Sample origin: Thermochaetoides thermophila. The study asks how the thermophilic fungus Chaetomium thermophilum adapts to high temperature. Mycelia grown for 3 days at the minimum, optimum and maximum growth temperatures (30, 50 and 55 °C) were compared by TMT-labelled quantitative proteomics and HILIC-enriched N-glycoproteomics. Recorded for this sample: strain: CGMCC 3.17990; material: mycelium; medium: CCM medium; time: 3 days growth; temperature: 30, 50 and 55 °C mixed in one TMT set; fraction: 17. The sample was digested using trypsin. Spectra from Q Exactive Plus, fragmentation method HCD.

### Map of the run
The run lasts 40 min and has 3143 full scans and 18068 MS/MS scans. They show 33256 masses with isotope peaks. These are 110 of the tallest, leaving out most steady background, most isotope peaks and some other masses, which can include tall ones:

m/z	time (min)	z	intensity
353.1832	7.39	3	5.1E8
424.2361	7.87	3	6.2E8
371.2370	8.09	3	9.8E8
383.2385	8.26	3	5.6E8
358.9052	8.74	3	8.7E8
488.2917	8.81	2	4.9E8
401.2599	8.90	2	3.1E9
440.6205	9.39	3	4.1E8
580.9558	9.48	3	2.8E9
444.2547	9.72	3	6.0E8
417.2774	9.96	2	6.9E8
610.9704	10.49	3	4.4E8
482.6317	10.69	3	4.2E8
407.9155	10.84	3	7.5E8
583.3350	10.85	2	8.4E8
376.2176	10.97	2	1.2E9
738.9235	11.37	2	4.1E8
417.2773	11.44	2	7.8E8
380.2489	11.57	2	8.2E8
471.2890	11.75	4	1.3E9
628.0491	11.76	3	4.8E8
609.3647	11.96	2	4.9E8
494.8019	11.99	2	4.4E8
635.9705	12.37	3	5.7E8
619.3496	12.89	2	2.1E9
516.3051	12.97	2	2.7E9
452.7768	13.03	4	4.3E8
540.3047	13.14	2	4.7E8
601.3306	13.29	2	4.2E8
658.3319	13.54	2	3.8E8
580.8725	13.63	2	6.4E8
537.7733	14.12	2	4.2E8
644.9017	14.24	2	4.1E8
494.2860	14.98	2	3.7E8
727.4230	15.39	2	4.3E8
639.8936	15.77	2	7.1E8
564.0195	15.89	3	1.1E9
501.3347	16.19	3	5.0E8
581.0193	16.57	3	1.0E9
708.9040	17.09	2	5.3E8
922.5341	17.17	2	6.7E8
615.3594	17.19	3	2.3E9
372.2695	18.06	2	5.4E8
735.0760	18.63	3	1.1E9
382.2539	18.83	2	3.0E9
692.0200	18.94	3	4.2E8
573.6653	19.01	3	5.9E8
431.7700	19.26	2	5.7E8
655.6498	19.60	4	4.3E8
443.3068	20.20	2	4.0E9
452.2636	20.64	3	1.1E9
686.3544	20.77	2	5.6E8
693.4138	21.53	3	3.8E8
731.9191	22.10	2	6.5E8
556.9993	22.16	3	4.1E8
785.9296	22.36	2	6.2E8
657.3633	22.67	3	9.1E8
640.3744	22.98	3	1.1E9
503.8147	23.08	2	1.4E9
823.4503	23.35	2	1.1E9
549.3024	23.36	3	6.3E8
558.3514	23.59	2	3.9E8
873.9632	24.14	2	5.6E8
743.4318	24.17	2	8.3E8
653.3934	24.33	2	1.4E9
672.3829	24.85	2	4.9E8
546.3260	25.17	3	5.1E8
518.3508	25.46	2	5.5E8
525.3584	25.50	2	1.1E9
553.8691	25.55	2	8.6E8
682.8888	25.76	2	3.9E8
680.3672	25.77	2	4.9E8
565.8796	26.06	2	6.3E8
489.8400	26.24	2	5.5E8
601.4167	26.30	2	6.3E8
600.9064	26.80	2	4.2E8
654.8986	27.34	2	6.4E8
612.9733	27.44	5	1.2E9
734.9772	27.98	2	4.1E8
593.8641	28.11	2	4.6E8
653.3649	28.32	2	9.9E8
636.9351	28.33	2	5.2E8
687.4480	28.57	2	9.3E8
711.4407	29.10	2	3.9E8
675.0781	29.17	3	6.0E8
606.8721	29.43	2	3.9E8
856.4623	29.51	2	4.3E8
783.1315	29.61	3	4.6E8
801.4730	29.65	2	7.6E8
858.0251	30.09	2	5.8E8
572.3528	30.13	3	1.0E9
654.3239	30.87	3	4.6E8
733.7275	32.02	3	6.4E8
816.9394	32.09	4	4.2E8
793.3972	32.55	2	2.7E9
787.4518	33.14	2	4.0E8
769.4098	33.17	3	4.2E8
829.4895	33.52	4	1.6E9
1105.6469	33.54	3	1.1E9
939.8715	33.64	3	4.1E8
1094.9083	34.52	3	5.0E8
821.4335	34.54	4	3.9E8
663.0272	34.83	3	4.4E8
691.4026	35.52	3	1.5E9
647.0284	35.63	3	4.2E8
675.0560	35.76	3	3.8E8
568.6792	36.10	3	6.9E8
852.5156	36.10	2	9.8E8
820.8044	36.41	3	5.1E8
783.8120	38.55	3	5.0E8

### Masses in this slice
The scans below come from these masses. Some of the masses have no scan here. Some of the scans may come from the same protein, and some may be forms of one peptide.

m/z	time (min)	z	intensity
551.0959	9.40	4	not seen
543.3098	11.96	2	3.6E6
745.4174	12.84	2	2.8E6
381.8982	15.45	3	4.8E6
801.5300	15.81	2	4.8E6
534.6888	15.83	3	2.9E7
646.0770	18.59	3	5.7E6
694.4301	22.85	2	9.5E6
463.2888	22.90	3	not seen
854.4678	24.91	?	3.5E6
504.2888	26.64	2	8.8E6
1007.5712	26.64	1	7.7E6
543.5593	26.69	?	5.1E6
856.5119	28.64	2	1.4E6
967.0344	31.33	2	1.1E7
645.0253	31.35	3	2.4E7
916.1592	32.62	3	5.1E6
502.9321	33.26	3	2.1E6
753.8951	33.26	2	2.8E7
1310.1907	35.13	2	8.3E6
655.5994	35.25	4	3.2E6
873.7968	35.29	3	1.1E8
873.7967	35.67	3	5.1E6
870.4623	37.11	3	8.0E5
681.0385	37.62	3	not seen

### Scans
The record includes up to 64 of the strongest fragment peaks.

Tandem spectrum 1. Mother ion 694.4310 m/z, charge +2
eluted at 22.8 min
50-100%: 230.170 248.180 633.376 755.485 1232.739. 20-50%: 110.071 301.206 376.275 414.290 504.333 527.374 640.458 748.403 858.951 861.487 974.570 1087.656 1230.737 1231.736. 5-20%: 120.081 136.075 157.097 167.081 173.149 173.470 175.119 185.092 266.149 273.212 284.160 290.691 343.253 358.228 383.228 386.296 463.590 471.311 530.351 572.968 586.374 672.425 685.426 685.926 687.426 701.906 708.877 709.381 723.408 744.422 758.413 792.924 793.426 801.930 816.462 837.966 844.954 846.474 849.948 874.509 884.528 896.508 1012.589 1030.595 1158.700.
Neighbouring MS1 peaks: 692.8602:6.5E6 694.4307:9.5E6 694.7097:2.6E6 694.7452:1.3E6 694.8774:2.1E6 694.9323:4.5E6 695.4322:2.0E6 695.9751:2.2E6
Peak labels: 376.28 -> y1 +K[TMT6plex], 504.33 -> y2 +Q, 633.38 -> y3 +E, 748.40 -> y4 +D, 861.49 -> y5 +L, 974.57 -> y6 +L, 1087.66 -> y7 +L, 301.21 -> b1 +[TMT6plex]-A, 414.29 -> b2 +L, 527.37 -> b3 +L, 640.46 -> b4 +L, 755.49 -> b5 +D, 884.53 -> b6 +E, 1012.59 -> b7 +Q, 273.21 -> a1, 386.30 -> a2, 685.43 -> precursor-H2O++, 230.17 -> cleaved tag, 685.93 -> precursor-H2O++ isotope
Peptide: [TMT6plex]-ALLLDEQK[TMT6plex] (0.99)

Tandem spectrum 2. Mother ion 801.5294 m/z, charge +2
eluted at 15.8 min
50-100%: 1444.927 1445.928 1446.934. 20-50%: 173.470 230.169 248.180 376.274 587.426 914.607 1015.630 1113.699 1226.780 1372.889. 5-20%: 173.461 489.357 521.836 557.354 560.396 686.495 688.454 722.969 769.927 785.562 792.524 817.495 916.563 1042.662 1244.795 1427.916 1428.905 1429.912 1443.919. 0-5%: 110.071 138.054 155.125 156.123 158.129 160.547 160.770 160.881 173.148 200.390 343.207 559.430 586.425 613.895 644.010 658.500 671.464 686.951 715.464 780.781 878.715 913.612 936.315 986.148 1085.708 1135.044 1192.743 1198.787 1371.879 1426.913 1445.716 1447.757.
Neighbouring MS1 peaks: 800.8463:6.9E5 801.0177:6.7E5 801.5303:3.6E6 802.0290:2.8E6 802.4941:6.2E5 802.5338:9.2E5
Peak labels: 376.27 -> y1 +K[TMT6plex], 489.36 -> y2 +L, 560.40 -> y3 +A, 688.45 -> y4 +Q, 817.50 -> y5 +E, 916.56 -> y6 +V, 1015.63 -> y7 +V, 587.43 -> b1 +[TMT6plex]-K[TMT6plex], 686.50 -> b2 +V, 785.56 -> b3 +V, 914.61 -> b4 +E, 1042.66 -> b5 +Q, 521.84 -> b5++, 1113.70 -> b6 +A, 557.35 -> b6++, 1226.78 -> b7 +L, 613.90 -> b7++, 559.43 -> a1, 658.50 -> a2, 1085.71 -> a6, 1198.79 -> a7, 792.52 -> precursor-H2O++, 230.17 -> cleaved tag
Peptide: [TMT6plex]-K[TMT6plex]VVEQALK[TMT6plex] (0.99)

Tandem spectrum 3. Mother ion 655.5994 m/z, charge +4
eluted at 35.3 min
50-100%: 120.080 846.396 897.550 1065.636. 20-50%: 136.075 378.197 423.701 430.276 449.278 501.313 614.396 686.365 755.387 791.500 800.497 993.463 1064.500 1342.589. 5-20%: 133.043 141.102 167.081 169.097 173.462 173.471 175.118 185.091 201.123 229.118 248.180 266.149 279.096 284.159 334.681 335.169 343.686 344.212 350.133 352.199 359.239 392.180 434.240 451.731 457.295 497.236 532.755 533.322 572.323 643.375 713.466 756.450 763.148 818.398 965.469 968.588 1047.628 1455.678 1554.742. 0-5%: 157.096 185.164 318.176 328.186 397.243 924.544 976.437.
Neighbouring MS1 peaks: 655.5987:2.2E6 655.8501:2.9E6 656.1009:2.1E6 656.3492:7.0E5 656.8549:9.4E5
Peak labels: 175.12 -> y1 +R, 359.24 -> y3 +AL, 430.28 -> y4 +A, 501.31 -> y5 +A, 614.40 -> y6 +L, 713.47 -> y7 +V, 800.50 -> y8 +S, 897.55 -> y9 +P, 449.28 -> y9++, 968.59 -> y10 +A, 1065.64 -> y11 +P, 533.32 -> y11++, 344.21 -> b1 +[TMT6plex]-N, 457.30 -> b2 +L, 572.32 -> b3 +N[Deamidated], 686.37 -> b4 +N, 846.40 -> b5 +C[Carbamidomethyl], 993.46 -> b6 +F, 1064.50 -> b7 +A, 1342.59 -> b9 +YD, 1455.68 -> b10 +L, 1554.74 -> b11 +V, 1047.63 -> y11-H2O, 976.44 -> b6-NH3, 818.40 -> a5, 965.47 -> a6, 141.10 -> int PA-CO, 157.10 -> int PS-CO, 167.08 -> int PS-H2O, 169.10 -> int PA, 185.09 -> int PS, 201.12 -> int LN[Deamidated]-CO, 229.12 -> int LN[Deamidated], 266.15 -> int PAP, 279.10 -> int YD, 284.16 -> int PSV, 328.19 -> int DLV, 350.13 -> int AYD, 392.18 -> int YDL, 397.24 -> int PSVL, 120.08 -> Imm-F, 133.04 -> Imm-C(cam), 136.08 -> Imm-Y
Peptide: [TMT6plex]-NLN[Deamidated]NC[Carbamidomethyl]FAYDLVPAPSVLAAALR (0.95)

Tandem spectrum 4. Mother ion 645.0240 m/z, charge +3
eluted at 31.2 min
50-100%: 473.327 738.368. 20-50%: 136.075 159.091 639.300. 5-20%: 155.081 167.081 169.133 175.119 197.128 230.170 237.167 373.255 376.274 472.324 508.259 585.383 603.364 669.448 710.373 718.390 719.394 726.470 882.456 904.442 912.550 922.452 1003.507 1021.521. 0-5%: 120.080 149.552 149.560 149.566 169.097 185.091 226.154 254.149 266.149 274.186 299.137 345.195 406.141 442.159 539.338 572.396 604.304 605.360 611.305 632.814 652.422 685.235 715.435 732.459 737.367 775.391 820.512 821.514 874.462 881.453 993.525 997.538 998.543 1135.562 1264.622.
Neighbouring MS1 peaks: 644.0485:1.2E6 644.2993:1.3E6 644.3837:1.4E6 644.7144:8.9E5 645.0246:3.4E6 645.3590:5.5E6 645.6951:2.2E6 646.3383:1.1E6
Peak labels: 376.27 -> y1 +K[TMT6plex], 473.33 -> y2 +P, 237.17 -> y2++, 572.40 -> y3 +V, 669.45 -> y4 +P, 726.47 -> y5 +G, 912.55 -> y6 +W, 345.20 -> b1 +[TMT6plex]-D, 508.26 -> b2 +Y, 639.30 -> b3 +M, 738.37 -> b4 +V, 922.45 -> b6 +PS, 1021.52 -> b7 +V, 1264.62 -> b9 +WG, 652.42 -> y4-NH3, 904.44 -> b6-H2O, 1003.51 -> b7-H2O, 611.31 -> a3, 710.37 -> a4, 993.53 -> a7, 155.08 -> int GP, 167.08 -> int PS-H2O, 169.13 -> int VP-CO, 185.09 -> int PS, 197.13 -> int VP, 254.15 -> int GPV, 136.08 -> Imm-Y, 159.09 -> Imm-W, 230.17 -> cleaved tag
Peptide: [TMT6plex]-DYMVPSVWGPVPK[TMT6plex] (0.99)

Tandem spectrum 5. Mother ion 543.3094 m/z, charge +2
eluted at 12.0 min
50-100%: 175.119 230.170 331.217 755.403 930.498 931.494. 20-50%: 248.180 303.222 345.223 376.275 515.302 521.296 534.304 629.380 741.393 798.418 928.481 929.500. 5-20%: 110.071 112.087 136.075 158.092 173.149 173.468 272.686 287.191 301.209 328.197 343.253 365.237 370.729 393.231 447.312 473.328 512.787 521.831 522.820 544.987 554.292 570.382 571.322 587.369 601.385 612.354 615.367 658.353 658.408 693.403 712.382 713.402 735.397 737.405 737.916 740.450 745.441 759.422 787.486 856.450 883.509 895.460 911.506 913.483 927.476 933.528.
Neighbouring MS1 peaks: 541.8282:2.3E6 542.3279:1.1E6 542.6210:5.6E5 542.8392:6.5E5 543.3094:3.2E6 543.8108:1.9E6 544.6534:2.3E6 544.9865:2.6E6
Peak labels: 175.12 -> y1 +R, 345.22 -> y3 +GL, 571.32 -> y5 +PE, 658.35 -> y6 +S, 755.40 -> y7 +P, 331.22 -> b1 +[TMT6plex]-T, 515.30 -> b3 +PS, 612.35 -> b4 +P, 741.39 -> b5 +E, 798.42 -> b6 +G, 911.51 -> b7 +L, 158.09 -> y1-NH3, 328.20 -> y3-NH3, 554.29 -> y5-NH3, 303.22 -> a1, 713.40 -> a5, 883.51 -> a7, 534.30 -> precursor-H2O++, 112.09 -> Imm-R-NH3, 230.17 -> cleaved tag
Peptide: [TMT6plex]-TPSPEGLR (0.99)

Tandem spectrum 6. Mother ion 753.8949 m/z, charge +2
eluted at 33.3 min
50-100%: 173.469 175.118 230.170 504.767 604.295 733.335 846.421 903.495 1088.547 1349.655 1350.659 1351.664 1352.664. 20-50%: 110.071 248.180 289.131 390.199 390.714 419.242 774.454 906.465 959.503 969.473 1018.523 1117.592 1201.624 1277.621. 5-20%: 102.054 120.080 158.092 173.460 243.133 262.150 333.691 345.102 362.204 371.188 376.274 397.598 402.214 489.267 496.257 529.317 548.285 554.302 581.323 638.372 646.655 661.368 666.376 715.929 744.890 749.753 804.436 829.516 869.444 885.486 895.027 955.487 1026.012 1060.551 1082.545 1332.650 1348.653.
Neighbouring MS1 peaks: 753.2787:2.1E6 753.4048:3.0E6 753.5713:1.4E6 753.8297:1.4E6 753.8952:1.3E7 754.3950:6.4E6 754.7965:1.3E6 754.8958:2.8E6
Peak labels: 175.12 -> y1 +R, 419.24 -> y3 +LM, 548.29 -> y4 +E, 661.37 -> y5 +I, 774.45 -> y6 +I, 903.50 -> y7 +E, 1018.52 -> y8 +D, 1117.59 -> y9 +V, 390.20 -> b1 +[TMT6plex]-C[Carbamidomethyl], 489.27 -> b2 +V, 604.30 -> b3 +D, 733.34 -> b4 +E, 846.42 -> b5 +I, 959.50 -> b6 +I, 1088.55 -> b7 +E, 1201.62 -> b8 +L, 158.09 -> y1-NH3, 289.13 -> y2-NH3, 402.21 -> y3-NH3, 885.49 -> y7-H2O, 362.20 -> a1, 1060.55 -> a7, 744.89 -> precursor-H2O++, 243.13 -> int EI, 102.05 -> Imm-E, 230.17 -> cleaved tag
Peptide: [TMT6plex]-C[Carbamidomethyl]VDEIIELMR (0.99)

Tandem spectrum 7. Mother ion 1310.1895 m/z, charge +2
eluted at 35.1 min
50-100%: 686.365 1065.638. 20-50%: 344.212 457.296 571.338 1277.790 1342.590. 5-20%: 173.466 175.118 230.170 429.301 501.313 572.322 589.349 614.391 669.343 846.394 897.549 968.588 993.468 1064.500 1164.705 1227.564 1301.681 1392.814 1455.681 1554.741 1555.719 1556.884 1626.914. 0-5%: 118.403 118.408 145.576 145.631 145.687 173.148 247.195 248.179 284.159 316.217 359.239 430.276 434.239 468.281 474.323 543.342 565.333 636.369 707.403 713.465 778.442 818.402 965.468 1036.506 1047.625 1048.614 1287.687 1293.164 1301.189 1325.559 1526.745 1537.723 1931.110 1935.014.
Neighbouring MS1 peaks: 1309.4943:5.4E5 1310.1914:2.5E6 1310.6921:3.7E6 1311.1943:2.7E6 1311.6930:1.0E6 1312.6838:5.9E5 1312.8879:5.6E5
Same neutral mass as scan 3, at another charge and at about the same time. A modification may sit on another residue here, which would move the fragments between the two sites. Recurring here: that scan's y3, y4, y5, y6, y7, y9, y10 and y11.
Peak labels: 175.12 -> y1 +R, 359.24 -> y3 +AL, 430.28 -> y4 +A, 501.31 -> y5 +A, 614.39 -> y6 +L, 713.47 -> y7 +V, 897.55 -> y9 +PS, 968.59 -> y10 +A, 1065.64 -> y11 +P, 1164.71 -> y12 +V, 1277.79 -> y13 +L, 1392.81 -> y14 +D, 778.44 -> y15++ +Y, 1626.91 -> y16 +A, 344.21 -> b1 +[TMT6plex]-N, 457.30 -> b2 +L, 571.34 -> b3 +N, 686.37 -> b4 +N[Deamidated], 846.39 -> b5 +C[Carbamidomethyl], 993.47 -> b6 +F, 1064.50 -> b7 +A, 1227.56 -> b8 +Y, 1342.59 -> b9 +D, 1455.68 -> b10 +L, 1554.74 -> b11 +V, 1047.63 -> y11-H2O, 1048.61 -> y11-NH3, 669.34 -> b4-NH3, 1325.56 -> b9-NH3, 1537.72 -> b11-NH3, 316.22 -> a1, 429.30 -> a2, 543.34 -> a3, 818.40 -> a5, 965.47 -> a6, 1036.51 -> a7, 1526.75 -> a11, 1301.19 -> precursor-H2O++, 1301.68 -> precursor-NH3++, 284.16 -> int PSV, 468.28 -> int PSVLA, 565.33 -> int PAPSVL, 230.17 -> cleaved tag
Peptide: [TMT6plex]-NLNN[Deamidated]C[Carbamidomethyl]FAYDLVPAPSVLAAALR (0.90); else [TMT6plex]-NLN[Deamidated]NC[Carbamidomethyl]FAYDLVPAPSVLAAALR (0.10)

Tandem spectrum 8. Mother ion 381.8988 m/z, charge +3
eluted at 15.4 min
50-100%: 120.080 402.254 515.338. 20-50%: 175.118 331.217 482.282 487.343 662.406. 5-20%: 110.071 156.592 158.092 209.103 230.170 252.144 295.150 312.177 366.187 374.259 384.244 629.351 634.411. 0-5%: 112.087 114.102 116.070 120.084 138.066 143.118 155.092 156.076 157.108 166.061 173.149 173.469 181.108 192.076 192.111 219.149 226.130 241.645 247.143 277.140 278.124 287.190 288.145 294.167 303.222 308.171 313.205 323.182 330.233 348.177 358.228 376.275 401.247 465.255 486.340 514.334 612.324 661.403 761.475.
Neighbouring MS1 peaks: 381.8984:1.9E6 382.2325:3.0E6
Peak labels: 175.12 -> y1 +R, 312.18 -> y2 +H, 156.59 -> y2++, 192.11 -> y3++ +A, 482.28 -> y4 +V, 241.65 -> y4++, 629.35 -> y5 +F, 331.22 -> b1 +[TMT6plex]-T, 402.25 -> b2 +A, 515.34 -> b3 +L, 662.41 -> b4 +F, 761.48 -> b5 +V, 157.11 -> y1-H2O, 158.09 -> y1-NH3, 294.17 -> y2-H2O, 295.15 -> y2-NH3, 366.19 -> y3-NH3, 465.26 -> y4-NH3, 612.32 -> y5-NH3, 384.24 -> b2-H2O, 303.22 -> a1, 374.26 -> a2, 487.34 -> a3, 634.41 -> a4, 181.11 -> int AH-CO, 209.10 -> int AH, 219.15 -> int FV-CO, 247.14 -> int FV, 308.17 -> int VAH, 110.07 -> Imm-H, 112.09 -> Imm-R-NH3, 120.08 -> Imm-F, 230.17 -> cleaved tag
Peptide: [TMT6plex]-TALFVAHR (0.99)

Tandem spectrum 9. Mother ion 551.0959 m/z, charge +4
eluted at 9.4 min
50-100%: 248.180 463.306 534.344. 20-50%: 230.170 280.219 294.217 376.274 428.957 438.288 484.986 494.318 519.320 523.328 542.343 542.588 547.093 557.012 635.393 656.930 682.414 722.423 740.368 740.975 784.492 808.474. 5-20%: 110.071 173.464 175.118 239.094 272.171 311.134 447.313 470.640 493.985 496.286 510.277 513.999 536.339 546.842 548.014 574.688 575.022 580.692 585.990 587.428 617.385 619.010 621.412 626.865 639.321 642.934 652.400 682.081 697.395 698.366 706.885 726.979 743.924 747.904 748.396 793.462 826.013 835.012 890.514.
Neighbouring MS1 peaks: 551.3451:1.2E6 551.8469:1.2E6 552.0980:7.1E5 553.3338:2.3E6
Peak labels: no ion series assigned
Peptide: not identified

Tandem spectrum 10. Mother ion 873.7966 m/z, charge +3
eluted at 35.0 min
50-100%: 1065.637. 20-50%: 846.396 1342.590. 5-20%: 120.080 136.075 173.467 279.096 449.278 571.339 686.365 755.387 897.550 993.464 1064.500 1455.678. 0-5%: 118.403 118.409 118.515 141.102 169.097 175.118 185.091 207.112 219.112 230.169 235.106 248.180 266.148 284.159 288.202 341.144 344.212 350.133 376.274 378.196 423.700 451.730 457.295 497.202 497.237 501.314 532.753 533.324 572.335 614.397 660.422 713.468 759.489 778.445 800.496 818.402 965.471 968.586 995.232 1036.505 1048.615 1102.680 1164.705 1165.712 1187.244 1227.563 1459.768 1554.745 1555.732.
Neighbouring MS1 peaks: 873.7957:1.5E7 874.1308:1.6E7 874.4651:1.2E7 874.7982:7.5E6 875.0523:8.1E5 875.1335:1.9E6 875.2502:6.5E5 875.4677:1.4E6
Same neutral mass as scan 3, in a different charge state and at about the same time. A modification may sit on another residue here, which would move the fragments between the two sites. The peaks in common include scan 3's y6, y7, y8, y9, y9++, y10, y11 and y11++.
Peak labels: 175.12 -> y1 +R, 288.20 -> y2 +L, 501.31 -> y5 +AAA, 614.40 -> y6 +L, 713.47 -> y7 +V, 800.50 -> y8 +S, 897.55 -> y9 +P, 449.28 -> y9++, 968.59 -> y10 +A, 1065.64 -> y11 +P, 533.32 -> y11++, 1164.71 -> y12 +V, 778.45 -> y15++ +YDL, 344.21 -> b1 +[TMT6plex]-N, 457.30 -> b2 +L, 571.34 -> b3 +N, 686.37 -> b4 +N[Deamidated], 846.40 -> b5 +C[Carbamidomethyl], 993.46 -> b6 +F, 1064.50 -> b7 +A, 1227.56 -> b8 +Y, 1342.59 -> b9 +D, 1455.68 -> b10 +L, 1554.75 -> b11 +V, 1048.62 -> y11-NH3, 818.40 -> a5, 965.47 -> a6, 1036.51 -> a7, 141.10 -> int PA-CO, 169.10 -> int PA, 185.09 -> int PS, 207.11 -> int AY-CO, 219.11 -> int FA, 235.11 -> int AY, 266.15 -> int PAP, 279.10 -> int YD, 284.16 -> int PSV, 350.13 -> int AYD, 497.20 -> int FAYD, 120.08 -> Imm-F, 136.08 -> Imm-Y, 230.17 -> cleaved tag, 1165.71 -> y12 isotope
Peptide: [TMT6plex]-NLNN[Deamidated]C[Carbamidomethyl]FAYDLVPAPSVLAAALR (0.98)

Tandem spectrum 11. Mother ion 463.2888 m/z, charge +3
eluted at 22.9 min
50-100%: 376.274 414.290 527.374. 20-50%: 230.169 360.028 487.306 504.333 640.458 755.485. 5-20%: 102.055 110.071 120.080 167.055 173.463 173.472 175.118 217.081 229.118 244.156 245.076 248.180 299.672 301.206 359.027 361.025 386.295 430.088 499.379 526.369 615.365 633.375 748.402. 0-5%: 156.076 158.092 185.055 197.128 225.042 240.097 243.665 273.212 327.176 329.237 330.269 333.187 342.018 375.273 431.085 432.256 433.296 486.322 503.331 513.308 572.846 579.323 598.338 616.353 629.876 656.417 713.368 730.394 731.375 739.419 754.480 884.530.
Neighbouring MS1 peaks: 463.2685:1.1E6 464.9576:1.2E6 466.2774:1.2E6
The same neutral mass as scan 1, in a different charge state and at about the same time. Recurring here: that scan's b3, b4, b5, b6, y1, y2, y3 and y4.
Peak labels: 376.27 -> y1 +K[TMT6plex], 504.33 -> y2 +Q, 633.38 -> y3 +E, 748.40 -> y4 +D, 301.21 -> b1 +[TMT6plex]-A, 414.29 -> b2 +L, 527.37 -> b3 +L, 640.46 -> b4 +L, 755.49 -> b5 +D, 884.53 -> b6 +E, 486.32 -> y2-H2O, 487.31 -> y2-NH3, 244.16 -> y2-NH3++, 615.37 -> y3-H2O, 616.35 -> y3-NH3, 730.39 -> y4-H2O, 731.38 -> y4-NH3, 273.21 -> a1, 386.30 -> a2, 499.38 -> a3, 217.08 -> int DE-CO, 229.12 -> int LD, 245.08 -> int DE, 102.06 -> Imm-E, 230.17 -> cleaved tag
Peptide: [TMT6plex]-ALLLDEQK[TMT6plex] (0.99)

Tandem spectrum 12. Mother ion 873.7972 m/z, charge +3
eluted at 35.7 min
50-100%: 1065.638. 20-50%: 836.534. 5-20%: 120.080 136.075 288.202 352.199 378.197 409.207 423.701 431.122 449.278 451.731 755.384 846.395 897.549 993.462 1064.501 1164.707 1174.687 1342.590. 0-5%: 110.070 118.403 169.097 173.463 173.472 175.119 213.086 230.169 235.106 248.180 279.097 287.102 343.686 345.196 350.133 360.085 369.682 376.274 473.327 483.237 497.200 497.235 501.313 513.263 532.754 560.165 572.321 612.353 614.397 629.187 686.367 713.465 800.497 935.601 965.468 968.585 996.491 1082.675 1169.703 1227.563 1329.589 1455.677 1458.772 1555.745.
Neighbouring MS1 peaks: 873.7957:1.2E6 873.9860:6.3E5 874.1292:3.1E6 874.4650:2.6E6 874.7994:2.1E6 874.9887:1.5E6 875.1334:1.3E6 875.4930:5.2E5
The same neutral mass as scan 3, at another charge and at about the same time. A modification may sit on another residue here, which would move the fragments between the two sites. The peaks in common include that scan's y5, y6, y7, y8, y9, y9++, y10 and y11.
Peak labels: 175.12 -> y1 +R, 288.20 -> y2 +L, 501.31 -> y5 +AAA, 614.40 -> y6 +L, 713.47 -> y7 +V, 800.50 -> y8 +S, 897.55 -> y9 +P, 449.28 -> y9++, 968.59 -> y10 +A, 1065.64 -> y11 +P, 1164.71 -> y12 +V, 345.20 -> b1 +[TMT6plex]-N[Deamidated], 572.32 -> b3 +LN, 686.37 -> b4 +N, 846.40 -> b5 +C[Carbamidomethyl], 993.46 -> b6 +F, 1064.50 -> b7 +A, 1227.56 -> b8 +Y, 1342.59 -> b9 +D, 1455.68 -> b10 +L, 965.47 -> a6, 169.10 -> int PA, 235.11 -> int AY, 279.10 -> int YD, 350.13 -> int AYD, 497.20 -> int FAYD, 120.08 -> Imm-F, 136.08 -> Imm-Y, 230.17 -> cleaved tag
Peptide: [TMT6plex]-N[Deamidated]LNNC[Carbamidomethyl]FAYDLVPAPSVLAAALR (0.95)

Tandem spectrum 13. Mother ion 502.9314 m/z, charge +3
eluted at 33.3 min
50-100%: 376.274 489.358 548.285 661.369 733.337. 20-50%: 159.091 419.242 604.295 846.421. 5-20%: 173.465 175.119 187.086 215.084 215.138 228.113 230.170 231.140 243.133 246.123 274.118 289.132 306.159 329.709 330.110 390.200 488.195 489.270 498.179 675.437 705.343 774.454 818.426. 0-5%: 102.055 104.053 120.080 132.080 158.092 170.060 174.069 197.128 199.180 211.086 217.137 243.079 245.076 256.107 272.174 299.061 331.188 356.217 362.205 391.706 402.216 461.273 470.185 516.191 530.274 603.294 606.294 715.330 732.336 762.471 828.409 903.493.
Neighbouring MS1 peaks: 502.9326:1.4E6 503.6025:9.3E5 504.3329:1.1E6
The same neutral mass as scan 6, in a different charge state and at about the same time. The peaks in common include scan 6's b4, b5, y1, y3, y4, y5, y6 and y7.
Peak labels: 175.12 -> y1 +R, 306.16 -> y2 +M, 419.24 -> y3 +L, 548.29 -> y4 +E, 661.37 -> y5 +I, 331.19 -> y5++, 774.45 -> y6 +I, 903.49 -> y7 +E, 390.20 -> b1 +[TMT6plex]-C[Carbamidomethyl], 489.27 -> b2 +V, 604.30 -> b3 +D, 733.34 -> b4 +E, 846.42 -> b5 +I, 158.09 -> y1-NH3, 289.13 -> y2-NH3, 402.22 -> y3-NH3, 530.27 -> y4-H2O, 715.33 -> b4-H2O, 828.41 -> b5-H2O, 362.21 -> a1, 461.27 -> a2, 705.34 -> a4, 818.43 -> a5, 215.14 -> int EI-CO, 243.13 -> int EI, 245.08 -> int DE, 356.22 -> int EII, 102.06 -> Imm-E, 104.05 -> Imm-M, 230.17 -> cleaved tag
Peptide: [TMT6plex]-C[Carbamidomethyl]VDEIIELMR (0.99)

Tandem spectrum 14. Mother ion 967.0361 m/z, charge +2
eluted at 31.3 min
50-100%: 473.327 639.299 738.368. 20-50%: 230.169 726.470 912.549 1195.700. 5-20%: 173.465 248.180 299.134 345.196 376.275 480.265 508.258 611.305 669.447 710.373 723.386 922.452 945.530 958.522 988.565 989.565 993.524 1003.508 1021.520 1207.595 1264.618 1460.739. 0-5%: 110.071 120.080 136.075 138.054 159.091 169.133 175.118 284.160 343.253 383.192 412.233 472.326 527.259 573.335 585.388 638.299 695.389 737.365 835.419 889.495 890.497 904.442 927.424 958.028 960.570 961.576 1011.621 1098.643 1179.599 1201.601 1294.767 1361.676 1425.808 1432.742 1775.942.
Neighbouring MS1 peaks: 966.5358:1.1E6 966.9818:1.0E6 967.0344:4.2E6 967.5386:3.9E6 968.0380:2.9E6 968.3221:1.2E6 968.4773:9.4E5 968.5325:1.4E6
Same neutral mass as scan 4, at another charge and at about the same time. Recurring here: scan 4's b6, b7, b9, y1, y2, y4, y5 and y6.
Peak labels: 376.28 -> y1 +K[TMT6plex], 473.33 -> y2 +P, 669.45 -> y4 +PV, 726.47 -> y5 +G, 912.55 -> y6 +W, 1011.62 -> y7 +V, 1098.64 -> y8 +S, 1195.70 -> y9 +P, 1294.77 -> y10 +V, 1425.81 -> y11 +M, 345.20 -> b1 +[TMT6plex]-D, 508.26 -> b2 +Y, 639.30 -> b3 +M, 738.37 -> b4 +V, 835.42 -> b5 +P, 922.45 -> b6 +S, 1021.52 -> b7 +V, 1207.60 -> b8 +W, 1264.62 -> b9 +G, 1361.68 -> b10 +P, 1460.74 -> b11 +V, 904.44 -> b6-H2O, 1003.51 -> b7-H2O, 480.27 -> a2, 611.31 -> a3, 710.37 -> a4, 993.52 -> a7, 1179.60 -> a8, 1432.74 -> a11, 958.03 -> precursor-H2O++, 958.52 -> precursor-NH3++, 284.16 -> int VPS, 527.26 -> int PSVWG, 136.08 -> Imm-Y, 159.09 -> Imm-W, 230.17 -> cleaved tag
Peptide: [TMT6plex]-DYMVPSVWGPVPK[TMT6plex] (0.99)

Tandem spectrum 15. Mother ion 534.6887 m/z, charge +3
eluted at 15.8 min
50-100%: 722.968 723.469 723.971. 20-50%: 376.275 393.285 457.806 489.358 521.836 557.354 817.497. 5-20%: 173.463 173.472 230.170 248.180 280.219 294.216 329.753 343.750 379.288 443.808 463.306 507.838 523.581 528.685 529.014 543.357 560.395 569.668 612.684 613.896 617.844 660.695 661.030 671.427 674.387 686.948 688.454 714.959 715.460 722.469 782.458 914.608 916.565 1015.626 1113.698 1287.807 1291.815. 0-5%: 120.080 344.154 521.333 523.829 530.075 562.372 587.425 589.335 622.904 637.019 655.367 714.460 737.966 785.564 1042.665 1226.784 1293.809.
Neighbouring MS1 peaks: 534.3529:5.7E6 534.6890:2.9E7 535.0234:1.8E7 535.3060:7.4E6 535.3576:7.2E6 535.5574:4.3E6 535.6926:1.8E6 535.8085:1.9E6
Same neutral mass as scan 2, in a different charge state and at about the same time. Recurring here: that scan's b7++, y1, y2, y3, y4, y5, y6 and y7.
Peak labels: 376.28 -> y1 +K[TMT6plex], 489.36 -> y2 +L, 560.40 -> y3 +A, 688.45 -> y4 +Q, 817.50 -> y5 +E, 916.57 -> y6 +V, 1015.63 -> y7 +V, 587.43 -> b1 +[TMT6plex]-K[TMT6plex], 294.22 -> b1++, 343.75 -> b2++ +V, 785.56 -> b3 +V, 393.29 -> b3++, 914.61 -> b4 +E, 457.81 -> b4++, 1042.67 -> b5 +Q, 521.84 -> b5++, 1113.70 -> b6 +A, 557.35 -> b6++, 1226.78 -> b7 +L, 613.90 -> b7++, 671.43 -> y4-NH3, 528.69 -> precursor-H2O+++, 529.01 -> precursor-NH3+++, 230.17 -> cleaved tag
Peptide: [TMT6plex]-K[TMT6plex]VVEQALK[TMT6plex] (0.99)

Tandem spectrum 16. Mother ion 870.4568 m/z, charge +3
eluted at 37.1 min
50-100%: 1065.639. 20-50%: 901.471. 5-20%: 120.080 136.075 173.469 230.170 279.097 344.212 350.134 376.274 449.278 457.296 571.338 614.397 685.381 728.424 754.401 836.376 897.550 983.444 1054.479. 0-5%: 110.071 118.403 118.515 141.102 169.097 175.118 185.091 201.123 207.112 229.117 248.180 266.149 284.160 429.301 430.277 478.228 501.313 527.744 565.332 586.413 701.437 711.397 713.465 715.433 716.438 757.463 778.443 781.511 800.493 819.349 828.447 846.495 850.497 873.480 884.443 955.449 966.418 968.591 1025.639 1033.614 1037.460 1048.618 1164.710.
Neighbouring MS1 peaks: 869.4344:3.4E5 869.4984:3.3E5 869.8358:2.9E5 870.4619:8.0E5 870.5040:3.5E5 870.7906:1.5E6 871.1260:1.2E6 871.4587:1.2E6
Relative to scan 7, this peptide measures about 10.02 Da lighter. Shared peaks include scan 7's y5, y6, y7, y9, y10, y11, y12 and y15++. Shifted by that mass: that scan's b5 to 836.38, b6 to 983.44, b7 to 1054.48.
Peak labels: 175.12 -> y1 +R, 430.28 -> y4 +AAL, 501.31 -> y5 +A, 614.40 -> y6 +L, 713.47 -> y7 +V, 800.49 -> y8 +S, 897.55 -> y9 +P, 449.28 -> y9++, 968.59 -> y10 +A, 1065.64 -> y11 +P, 1164.71 -> y12 +V, 778.44 -> y15++ +YDL, 344.21 -> b1 +[TMT6plex]-N, 457.30 -> b2 +L, 571.34 -> b3 +N, 685.38 -> b4 +N, 836.38 -> b5 +C[Trioxidation], 983.44 -> b6 +F, 1054.48 -> b7 +A, 1048.62 -> y11-NH3, 819.35 -> b5-NH3, 966.42 -> b6-NH3, 1037.46 -> b7-NH3, 429.30 -> a2, 955.45 -> a6, 141.10 -> int PA-CO, 169.10 -> int PA, 185.09 -> int PS, 201.12 -> int DL-CO, 229.12 -> int DL, 266.15 -> int PAP, 279.10 -> int YD, 284.16 -> int PSV, 350.13 -> int AYD, 565.33 -> int PAPSVL, 120.08 -> Imm-F, 136.08 -> Imm-Y, 230.17 -> cleaved tag
Peptide: [TMT6plex]-NLNNC[Trioxidation]FAYDLVPAPSVLAAALR (0.90)

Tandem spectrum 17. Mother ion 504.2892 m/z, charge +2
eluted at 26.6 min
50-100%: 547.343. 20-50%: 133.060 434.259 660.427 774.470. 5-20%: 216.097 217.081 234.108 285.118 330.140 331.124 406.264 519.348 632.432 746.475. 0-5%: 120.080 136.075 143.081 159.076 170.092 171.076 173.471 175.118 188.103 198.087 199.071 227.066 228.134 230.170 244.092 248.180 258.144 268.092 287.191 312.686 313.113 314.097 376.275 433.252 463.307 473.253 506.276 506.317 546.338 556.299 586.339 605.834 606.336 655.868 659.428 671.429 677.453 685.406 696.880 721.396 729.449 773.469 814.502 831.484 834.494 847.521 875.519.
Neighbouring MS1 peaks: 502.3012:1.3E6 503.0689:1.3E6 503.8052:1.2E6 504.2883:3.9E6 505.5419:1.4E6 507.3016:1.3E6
Peak labels: 133.06 -> y1 +N, 234.11 -> y2 +T, 287.19 -> b1 +[TMT6plex]-G, 434.26 -> b2 +F, 547.34 -> b3 +L, 660.43 -> b4 +I, 774.47 -> b5 +N, 875.52 -> b6 +T, 216.10 -> y2-H2O, 217.08 -> y2-NH3, 330.14 -> y3-H2O, 331.12 -> y3-NH3, 406.26 -> a2, 519.35 -> a3, 632.43 -> a4, 746.48 -> a5, 847.52 -> a6, 228.13 -> int IN, 120.08 -> Imm-F, 230.17 -> cleaved tag
Peptide: [TMT6plex]-GFLINTN (0.99)

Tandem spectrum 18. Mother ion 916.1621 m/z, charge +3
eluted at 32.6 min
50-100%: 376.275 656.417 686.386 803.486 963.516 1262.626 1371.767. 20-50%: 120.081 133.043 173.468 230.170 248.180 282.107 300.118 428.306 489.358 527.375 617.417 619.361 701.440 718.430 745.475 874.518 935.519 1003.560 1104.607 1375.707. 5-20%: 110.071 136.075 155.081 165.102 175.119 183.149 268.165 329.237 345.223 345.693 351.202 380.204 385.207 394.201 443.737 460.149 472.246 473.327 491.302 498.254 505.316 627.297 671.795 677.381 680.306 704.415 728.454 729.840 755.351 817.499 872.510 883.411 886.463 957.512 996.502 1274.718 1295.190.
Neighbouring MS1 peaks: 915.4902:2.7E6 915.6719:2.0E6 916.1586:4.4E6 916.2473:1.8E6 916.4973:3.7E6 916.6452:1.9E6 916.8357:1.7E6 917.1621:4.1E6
Peak labels: 376.28 -> y1 +K[TMT6plex], 489.36 -> y2 +L, 617.42 -> y3 +Q, 745.48 -> y4 +Q, 874.52 -> y5 +E, 1003.56 -> y6 +E, 1104.61 -> y7 +T, 1274.72 -> y9 +GL, 1371.77 -> y10 +P, 686.39 -> y10++, 329.24 -> b1 +[TMT6plex]-V, 428.31 -> b2 +V, 527.38 -> b3 +V, 656.42 -> b4 +E, 803.49 -> b5 +F, 963.52 -> b6 +C[Carbamidomethyl], 1262.63 -> b9 +PSD, 1375.71 -> b10 +I, 728.45 -> y4-NH3, 677.38 -> y10-H2O++, 935.52 -> a6, 155.08 -> int PG, 268.17 -> int IPG, 282.11 -> int PSD-H2O, 300.12 -> int PSD, 460.15 -> int C[Carbamidomethyl]PSD, 498.25 -> int PGLTE, 627.30 -> int PGLTEE, 120.08 -> Imm-F, 133.04 -> Imm-C(cam), 230.17 -> cleaved tag
Peptide: [TMT6plex]-VVVEFC[Carbamidomethyl]PSDIPGLTEEQQLK[TMT6plex] (0.99)

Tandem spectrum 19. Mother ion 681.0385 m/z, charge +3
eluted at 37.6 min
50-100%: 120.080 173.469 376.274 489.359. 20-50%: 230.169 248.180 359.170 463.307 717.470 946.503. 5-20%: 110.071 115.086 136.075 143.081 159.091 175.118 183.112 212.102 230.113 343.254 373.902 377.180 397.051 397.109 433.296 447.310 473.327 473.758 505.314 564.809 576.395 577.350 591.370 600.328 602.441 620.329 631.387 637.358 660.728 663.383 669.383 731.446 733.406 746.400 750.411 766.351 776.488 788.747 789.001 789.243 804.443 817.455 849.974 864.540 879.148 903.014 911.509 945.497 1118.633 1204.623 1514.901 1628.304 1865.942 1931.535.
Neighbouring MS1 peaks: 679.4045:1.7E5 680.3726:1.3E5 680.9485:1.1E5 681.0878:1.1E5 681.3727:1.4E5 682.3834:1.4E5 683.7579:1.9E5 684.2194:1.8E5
Peak labels: no ion series assigned
Peptide: no peptide assigned

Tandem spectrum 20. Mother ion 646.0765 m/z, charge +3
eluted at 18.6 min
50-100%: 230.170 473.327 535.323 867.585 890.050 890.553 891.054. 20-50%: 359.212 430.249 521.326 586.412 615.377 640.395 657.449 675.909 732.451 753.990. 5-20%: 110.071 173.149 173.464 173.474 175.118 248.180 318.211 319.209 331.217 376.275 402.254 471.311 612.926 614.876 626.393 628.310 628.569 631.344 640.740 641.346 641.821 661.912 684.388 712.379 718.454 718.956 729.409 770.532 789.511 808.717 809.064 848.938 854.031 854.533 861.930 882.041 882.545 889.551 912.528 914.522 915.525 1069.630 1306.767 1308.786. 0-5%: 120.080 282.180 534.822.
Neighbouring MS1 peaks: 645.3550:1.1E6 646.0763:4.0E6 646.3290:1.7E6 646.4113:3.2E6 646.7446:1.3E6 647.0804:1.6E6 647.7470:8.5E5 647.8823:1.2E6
Peak labels: 376.28 -> y1 +K[TMT6plex], 473.33 -> y2 +P, 586.41 -> y3 +L, 657.45 -> y4 +A, 770.53 -> y5 +L, 867.59 -> y6 +P, 612.93 -> y7++ +K[TMT6plex], 753.99 -> y10++ +PNA, 789.51 -> y11++ +A, 359.21 -> b1 +[TMT6plex]-E, 430.25 -> b2 +A, 641.35 -> b4 +PN, 712.38 -> b5 +A, 1069.63 -> b6 +K[TMT6plex], 535.32 -> b6++, 640.40 -> b8++ +PL, 675.91 -> b9++ +A, 732.45 -> b10++ +L, 331.22 -> a1, 402.25 -> a2, 684.39 -> a5, 282.18 -> int PLA, 230.17 -> cleaved tag
Peptide: [TMT6plex]-EAPNAK[TMT6plex]PLALPK[TMT6plex] (0.99)

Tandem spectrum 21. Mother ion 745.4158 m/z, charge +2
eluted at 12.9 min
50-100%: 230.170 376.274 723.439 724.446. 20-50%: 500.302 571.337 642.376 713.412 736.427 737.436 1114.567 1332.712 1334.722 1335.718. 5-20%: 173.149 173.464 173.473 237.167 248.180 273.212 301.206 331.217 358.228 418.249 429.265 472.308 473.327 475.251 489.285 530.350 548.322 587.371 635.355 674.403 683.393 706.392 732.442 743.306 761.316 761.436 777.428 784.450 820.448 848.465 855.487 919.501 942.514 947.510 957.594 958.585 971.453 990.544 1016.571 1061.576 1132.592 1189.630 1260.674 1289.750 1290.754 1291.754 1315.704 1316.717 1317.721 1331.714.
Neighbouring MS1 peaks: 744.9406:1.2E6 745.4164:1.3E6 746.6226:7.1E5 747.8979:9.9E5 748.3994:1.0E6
Peak labels: 376.27 -> y1 +K[TMT6plex], 548.32 -> y3 +GD, 635.36 -> y4 +S, 706.39 -> y5 +A, 777.43 -> y6 +A, 848.47 -> y7 +A, 919.50 -> y8 +A, 990.54 -> y9 +A, 1061.58 -> y10 +A, 1189.63 -> y12 +GA, 301.21 -> b1 +[TMT6plex]-A, 358.23 -> b2 +G, 429.27 -> b3 +A, 500.30 -> b4 +A, 571.34 -> b5 +A, 642.38 -> b6 +A, 713.41 -> b7 +A, 784.45 -> b8 +A, 855.49 -> b9 +A, 942.51 -> b10 +S, 1114.57 -> b12 +GD, 273.21 -> a1, 472.31 -> a4, 230.17 -> cleaved tag
Peptide: [TMT6plex]-AGAAAAAAASGDK[TMT6plex] (0.90)

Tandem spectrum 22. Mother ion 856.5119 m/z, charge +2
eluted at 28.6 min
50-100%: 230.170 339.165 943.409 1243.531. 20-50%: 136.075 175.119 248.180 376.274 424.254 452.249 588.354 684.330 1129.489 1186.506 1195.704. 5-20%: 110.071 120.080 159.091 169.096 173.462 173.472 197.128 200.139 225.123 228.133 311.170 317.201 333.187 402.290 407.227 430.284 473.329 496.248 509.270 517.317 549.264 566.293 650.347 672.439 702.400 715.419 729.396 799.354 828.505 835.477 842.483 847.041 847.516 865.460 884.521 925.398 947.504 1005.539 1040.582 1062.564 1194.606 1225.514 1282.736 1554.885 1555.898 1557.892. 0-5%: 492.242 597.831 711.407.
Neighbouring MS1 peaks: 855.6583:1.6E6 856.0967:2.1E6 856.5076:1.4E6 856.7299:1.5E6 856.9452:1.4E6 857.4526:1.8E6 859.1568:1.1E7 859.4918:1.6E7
Peak labels: 175.12 -> y1 +R, 672.44 -> y6, 884.52 -> y8 +PD, 1195.70 -> y11 +PTL, 1282.74 -> y12 +S, 317.20 -> b1 +[TMT6plex]-S, 430.28 -> b2 +I, 517.32 -> b3 +S, 715.42 -> b5 +PT, 828.51 -> b6 +L, 1040.58 -> b8 +PD, 402.29 -> a2, 230.17 -> cleaved tag
Peptide: [TMT6plex]-SISPTLPDTAVLLR (0.99)

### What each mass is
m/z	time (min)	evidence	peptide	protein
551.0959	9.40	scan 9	no label	-
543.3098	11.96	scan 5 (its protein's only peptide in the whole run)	[TMT6plex]-TPSPEGLR	Uncharacterized protein (G0SF26) (rests on one peptide)
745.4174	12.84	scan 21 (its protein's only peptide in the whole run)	[TMT6plex]-AGAAAAAAASGDK[TMT6plex]	Uncharacterized protein (G0SDE4) (rests on one peptide)
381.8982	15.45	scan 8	[TMT6plex]-TALFVAHR	Iron-sulfur clusters transporter ATM1, mitochondrial (G0SBE6)
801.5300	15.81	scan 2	[TMT6plex]-K[TMT6plex]VVEQALK[TMT6plex]	Small ribosomal subunit protein mS35 mitochondrial conserved domain-containing protein (G0S998)
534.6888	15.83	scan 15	[TMT6plex]-K[TMT6plex]VVEQALK[TMT6plex]	Small ribosomal subunit protein mS35 mitochondrial conserved domain-containing protein (G0S998)
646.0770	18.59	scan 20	[TMT6plex]-EAPNAK[TMT6plex]PLALPK[TMT6plex]	Iron-sulfur clusters transporter ATM1, mitochondrial (G0SBE6)
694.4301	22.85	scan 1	[TMT6plex]-ALLLDEQK[TMT6plex]	Small ribosomal subunit protein mS35 mitochondrial conserved domain-containing protein (G0S998)
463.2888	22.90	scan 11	[TMT6plex]-ALLLDEQK[TMT6plex]	Small ribosomal subunit protein mS35 mitochondrial conserved domain-containing protein (G0S998)
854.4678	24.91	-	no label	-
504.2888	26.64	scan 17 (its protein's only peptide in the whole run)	[TMT6plex]-GFLINTN	FAD/NAD(P)-binding domain-containing protein (G0SBA1) (rests on one peptide)
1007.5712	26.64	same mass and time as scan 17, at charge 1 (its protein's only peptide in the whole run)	[TMT6plex]-GFLINTN	FAD/NAD(P)-binding domain-containing protein (G0SBA1) (rests on one peptide)
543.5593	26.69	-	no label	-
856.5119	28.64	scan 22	[TMT6plex]-SISPTLPDTAVLLR	enoyl-[acyl-carrier-protein] reductase (G0S1D9)
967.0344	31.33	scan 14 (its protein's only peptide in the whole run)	[TMT6plex]-DYMVPSVWGPVPK[TMT6plex]	Guanine nucleotide-binding protein subunit gamma (G0SHB0) (rests on one peptide)
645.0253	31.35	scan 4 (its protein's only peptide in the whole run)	[TMT6plex]-DYMVPSVWGPVPK[TMT6plex]	Guanine nucleotide-binding protein subunit gamma (G0SHB0) (rests on one peptide)
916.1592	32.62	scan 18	[TMT6plex]-VVVEFC[Carbamidomethyl]PSDIPGLTEEQQLK[TMT6plex]	Small ribosomal subunit protein mS35 mitochondrial conserved domain-containing protein (G0S998)
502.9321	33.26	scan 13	[TMT6plex]-C[Carbamidomethyl]VDEIIELMR	enoyl-[acyl-carrier-protein] reductase (G0S1D9)
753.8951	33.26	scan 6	[TMT6plex]-C[Carbamidomethyl]VDEIIELMR	enoyl-[acyl-carrier-protein] reductase (G0S1D9)
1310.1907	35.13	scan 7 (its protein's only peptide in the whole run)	[TMT6plex]-NLNN[Deamidated]C[Carbamidomethyl]FAYDLVPAPSVLAAALR (site uncertain)	Cytochrome c oxidase subunit 6, mitochondrial (G0S7J7) (rests on one peptide)
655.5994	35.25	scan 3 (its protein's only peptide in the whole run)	[TMT6plex]-NLN[Deamidated]NC[Carbamidomethyl]FAYDLVPAPSVLAAALR	Cytochrome c oxidase subunit 6, mitochondrial (G0S7J7) (rests on one peptide)
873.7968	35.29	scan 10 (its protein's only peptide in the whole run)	[TMT6plex]-NLNN[Deamidated]C[Carbamidomethyl]FAYDLVPAPSVLAAALR	Cytochrome c oxidase subunit 6, mitochondrial (G0S7J7) (rests on one peptide)
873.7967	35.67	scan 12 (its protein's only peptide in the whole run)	[TMT6plex]-N[Deamidated]LNNC[Carbamidomethyl]FAYDLVPAPSVLAAALR	Cytochrome c oxidase subunit 6, mitochondrial (G0S7J7) (rests on one peptide)
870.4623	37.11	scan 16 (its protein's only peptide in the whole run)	[TMT6plex]-NLNNC[Trioxidation]FAYDLVPAPSVLAAALR	Cytochrome c oxidase subunit 6, mitochondrial (G0S7J7) (rests on one peptide)
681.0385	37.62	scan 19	no label	-

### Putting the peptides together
- Scans 1, 2, 11, 15 and 18: 3 peptides of Small ribosomal subunit protein mS35 mitochondrial conserved domain-containing protein (CTHT_0045060, G0S998, Chaetomium thermophilum). These scans cover residues 245-264, 345-352 and 363-370 of its 392 residues.
- Scans 6, 13 and 22: 2 peptides of enoyl-[acyl-carrier-protein] reductase (CTHT_0013250, G0S1D9, Chaetomium thermophilum). These scans cover residues 78-91 and 384-393 of its 439 residues.
- Scans 8 and 20: 2 peptides of Iron-sulfur clusters transporter ATM1, mitochondrial (CTHT_0050000, G0SBE6, Chaetomium thermophilum). These scans cover residues 426-437 and 630-637 of its 700 residues.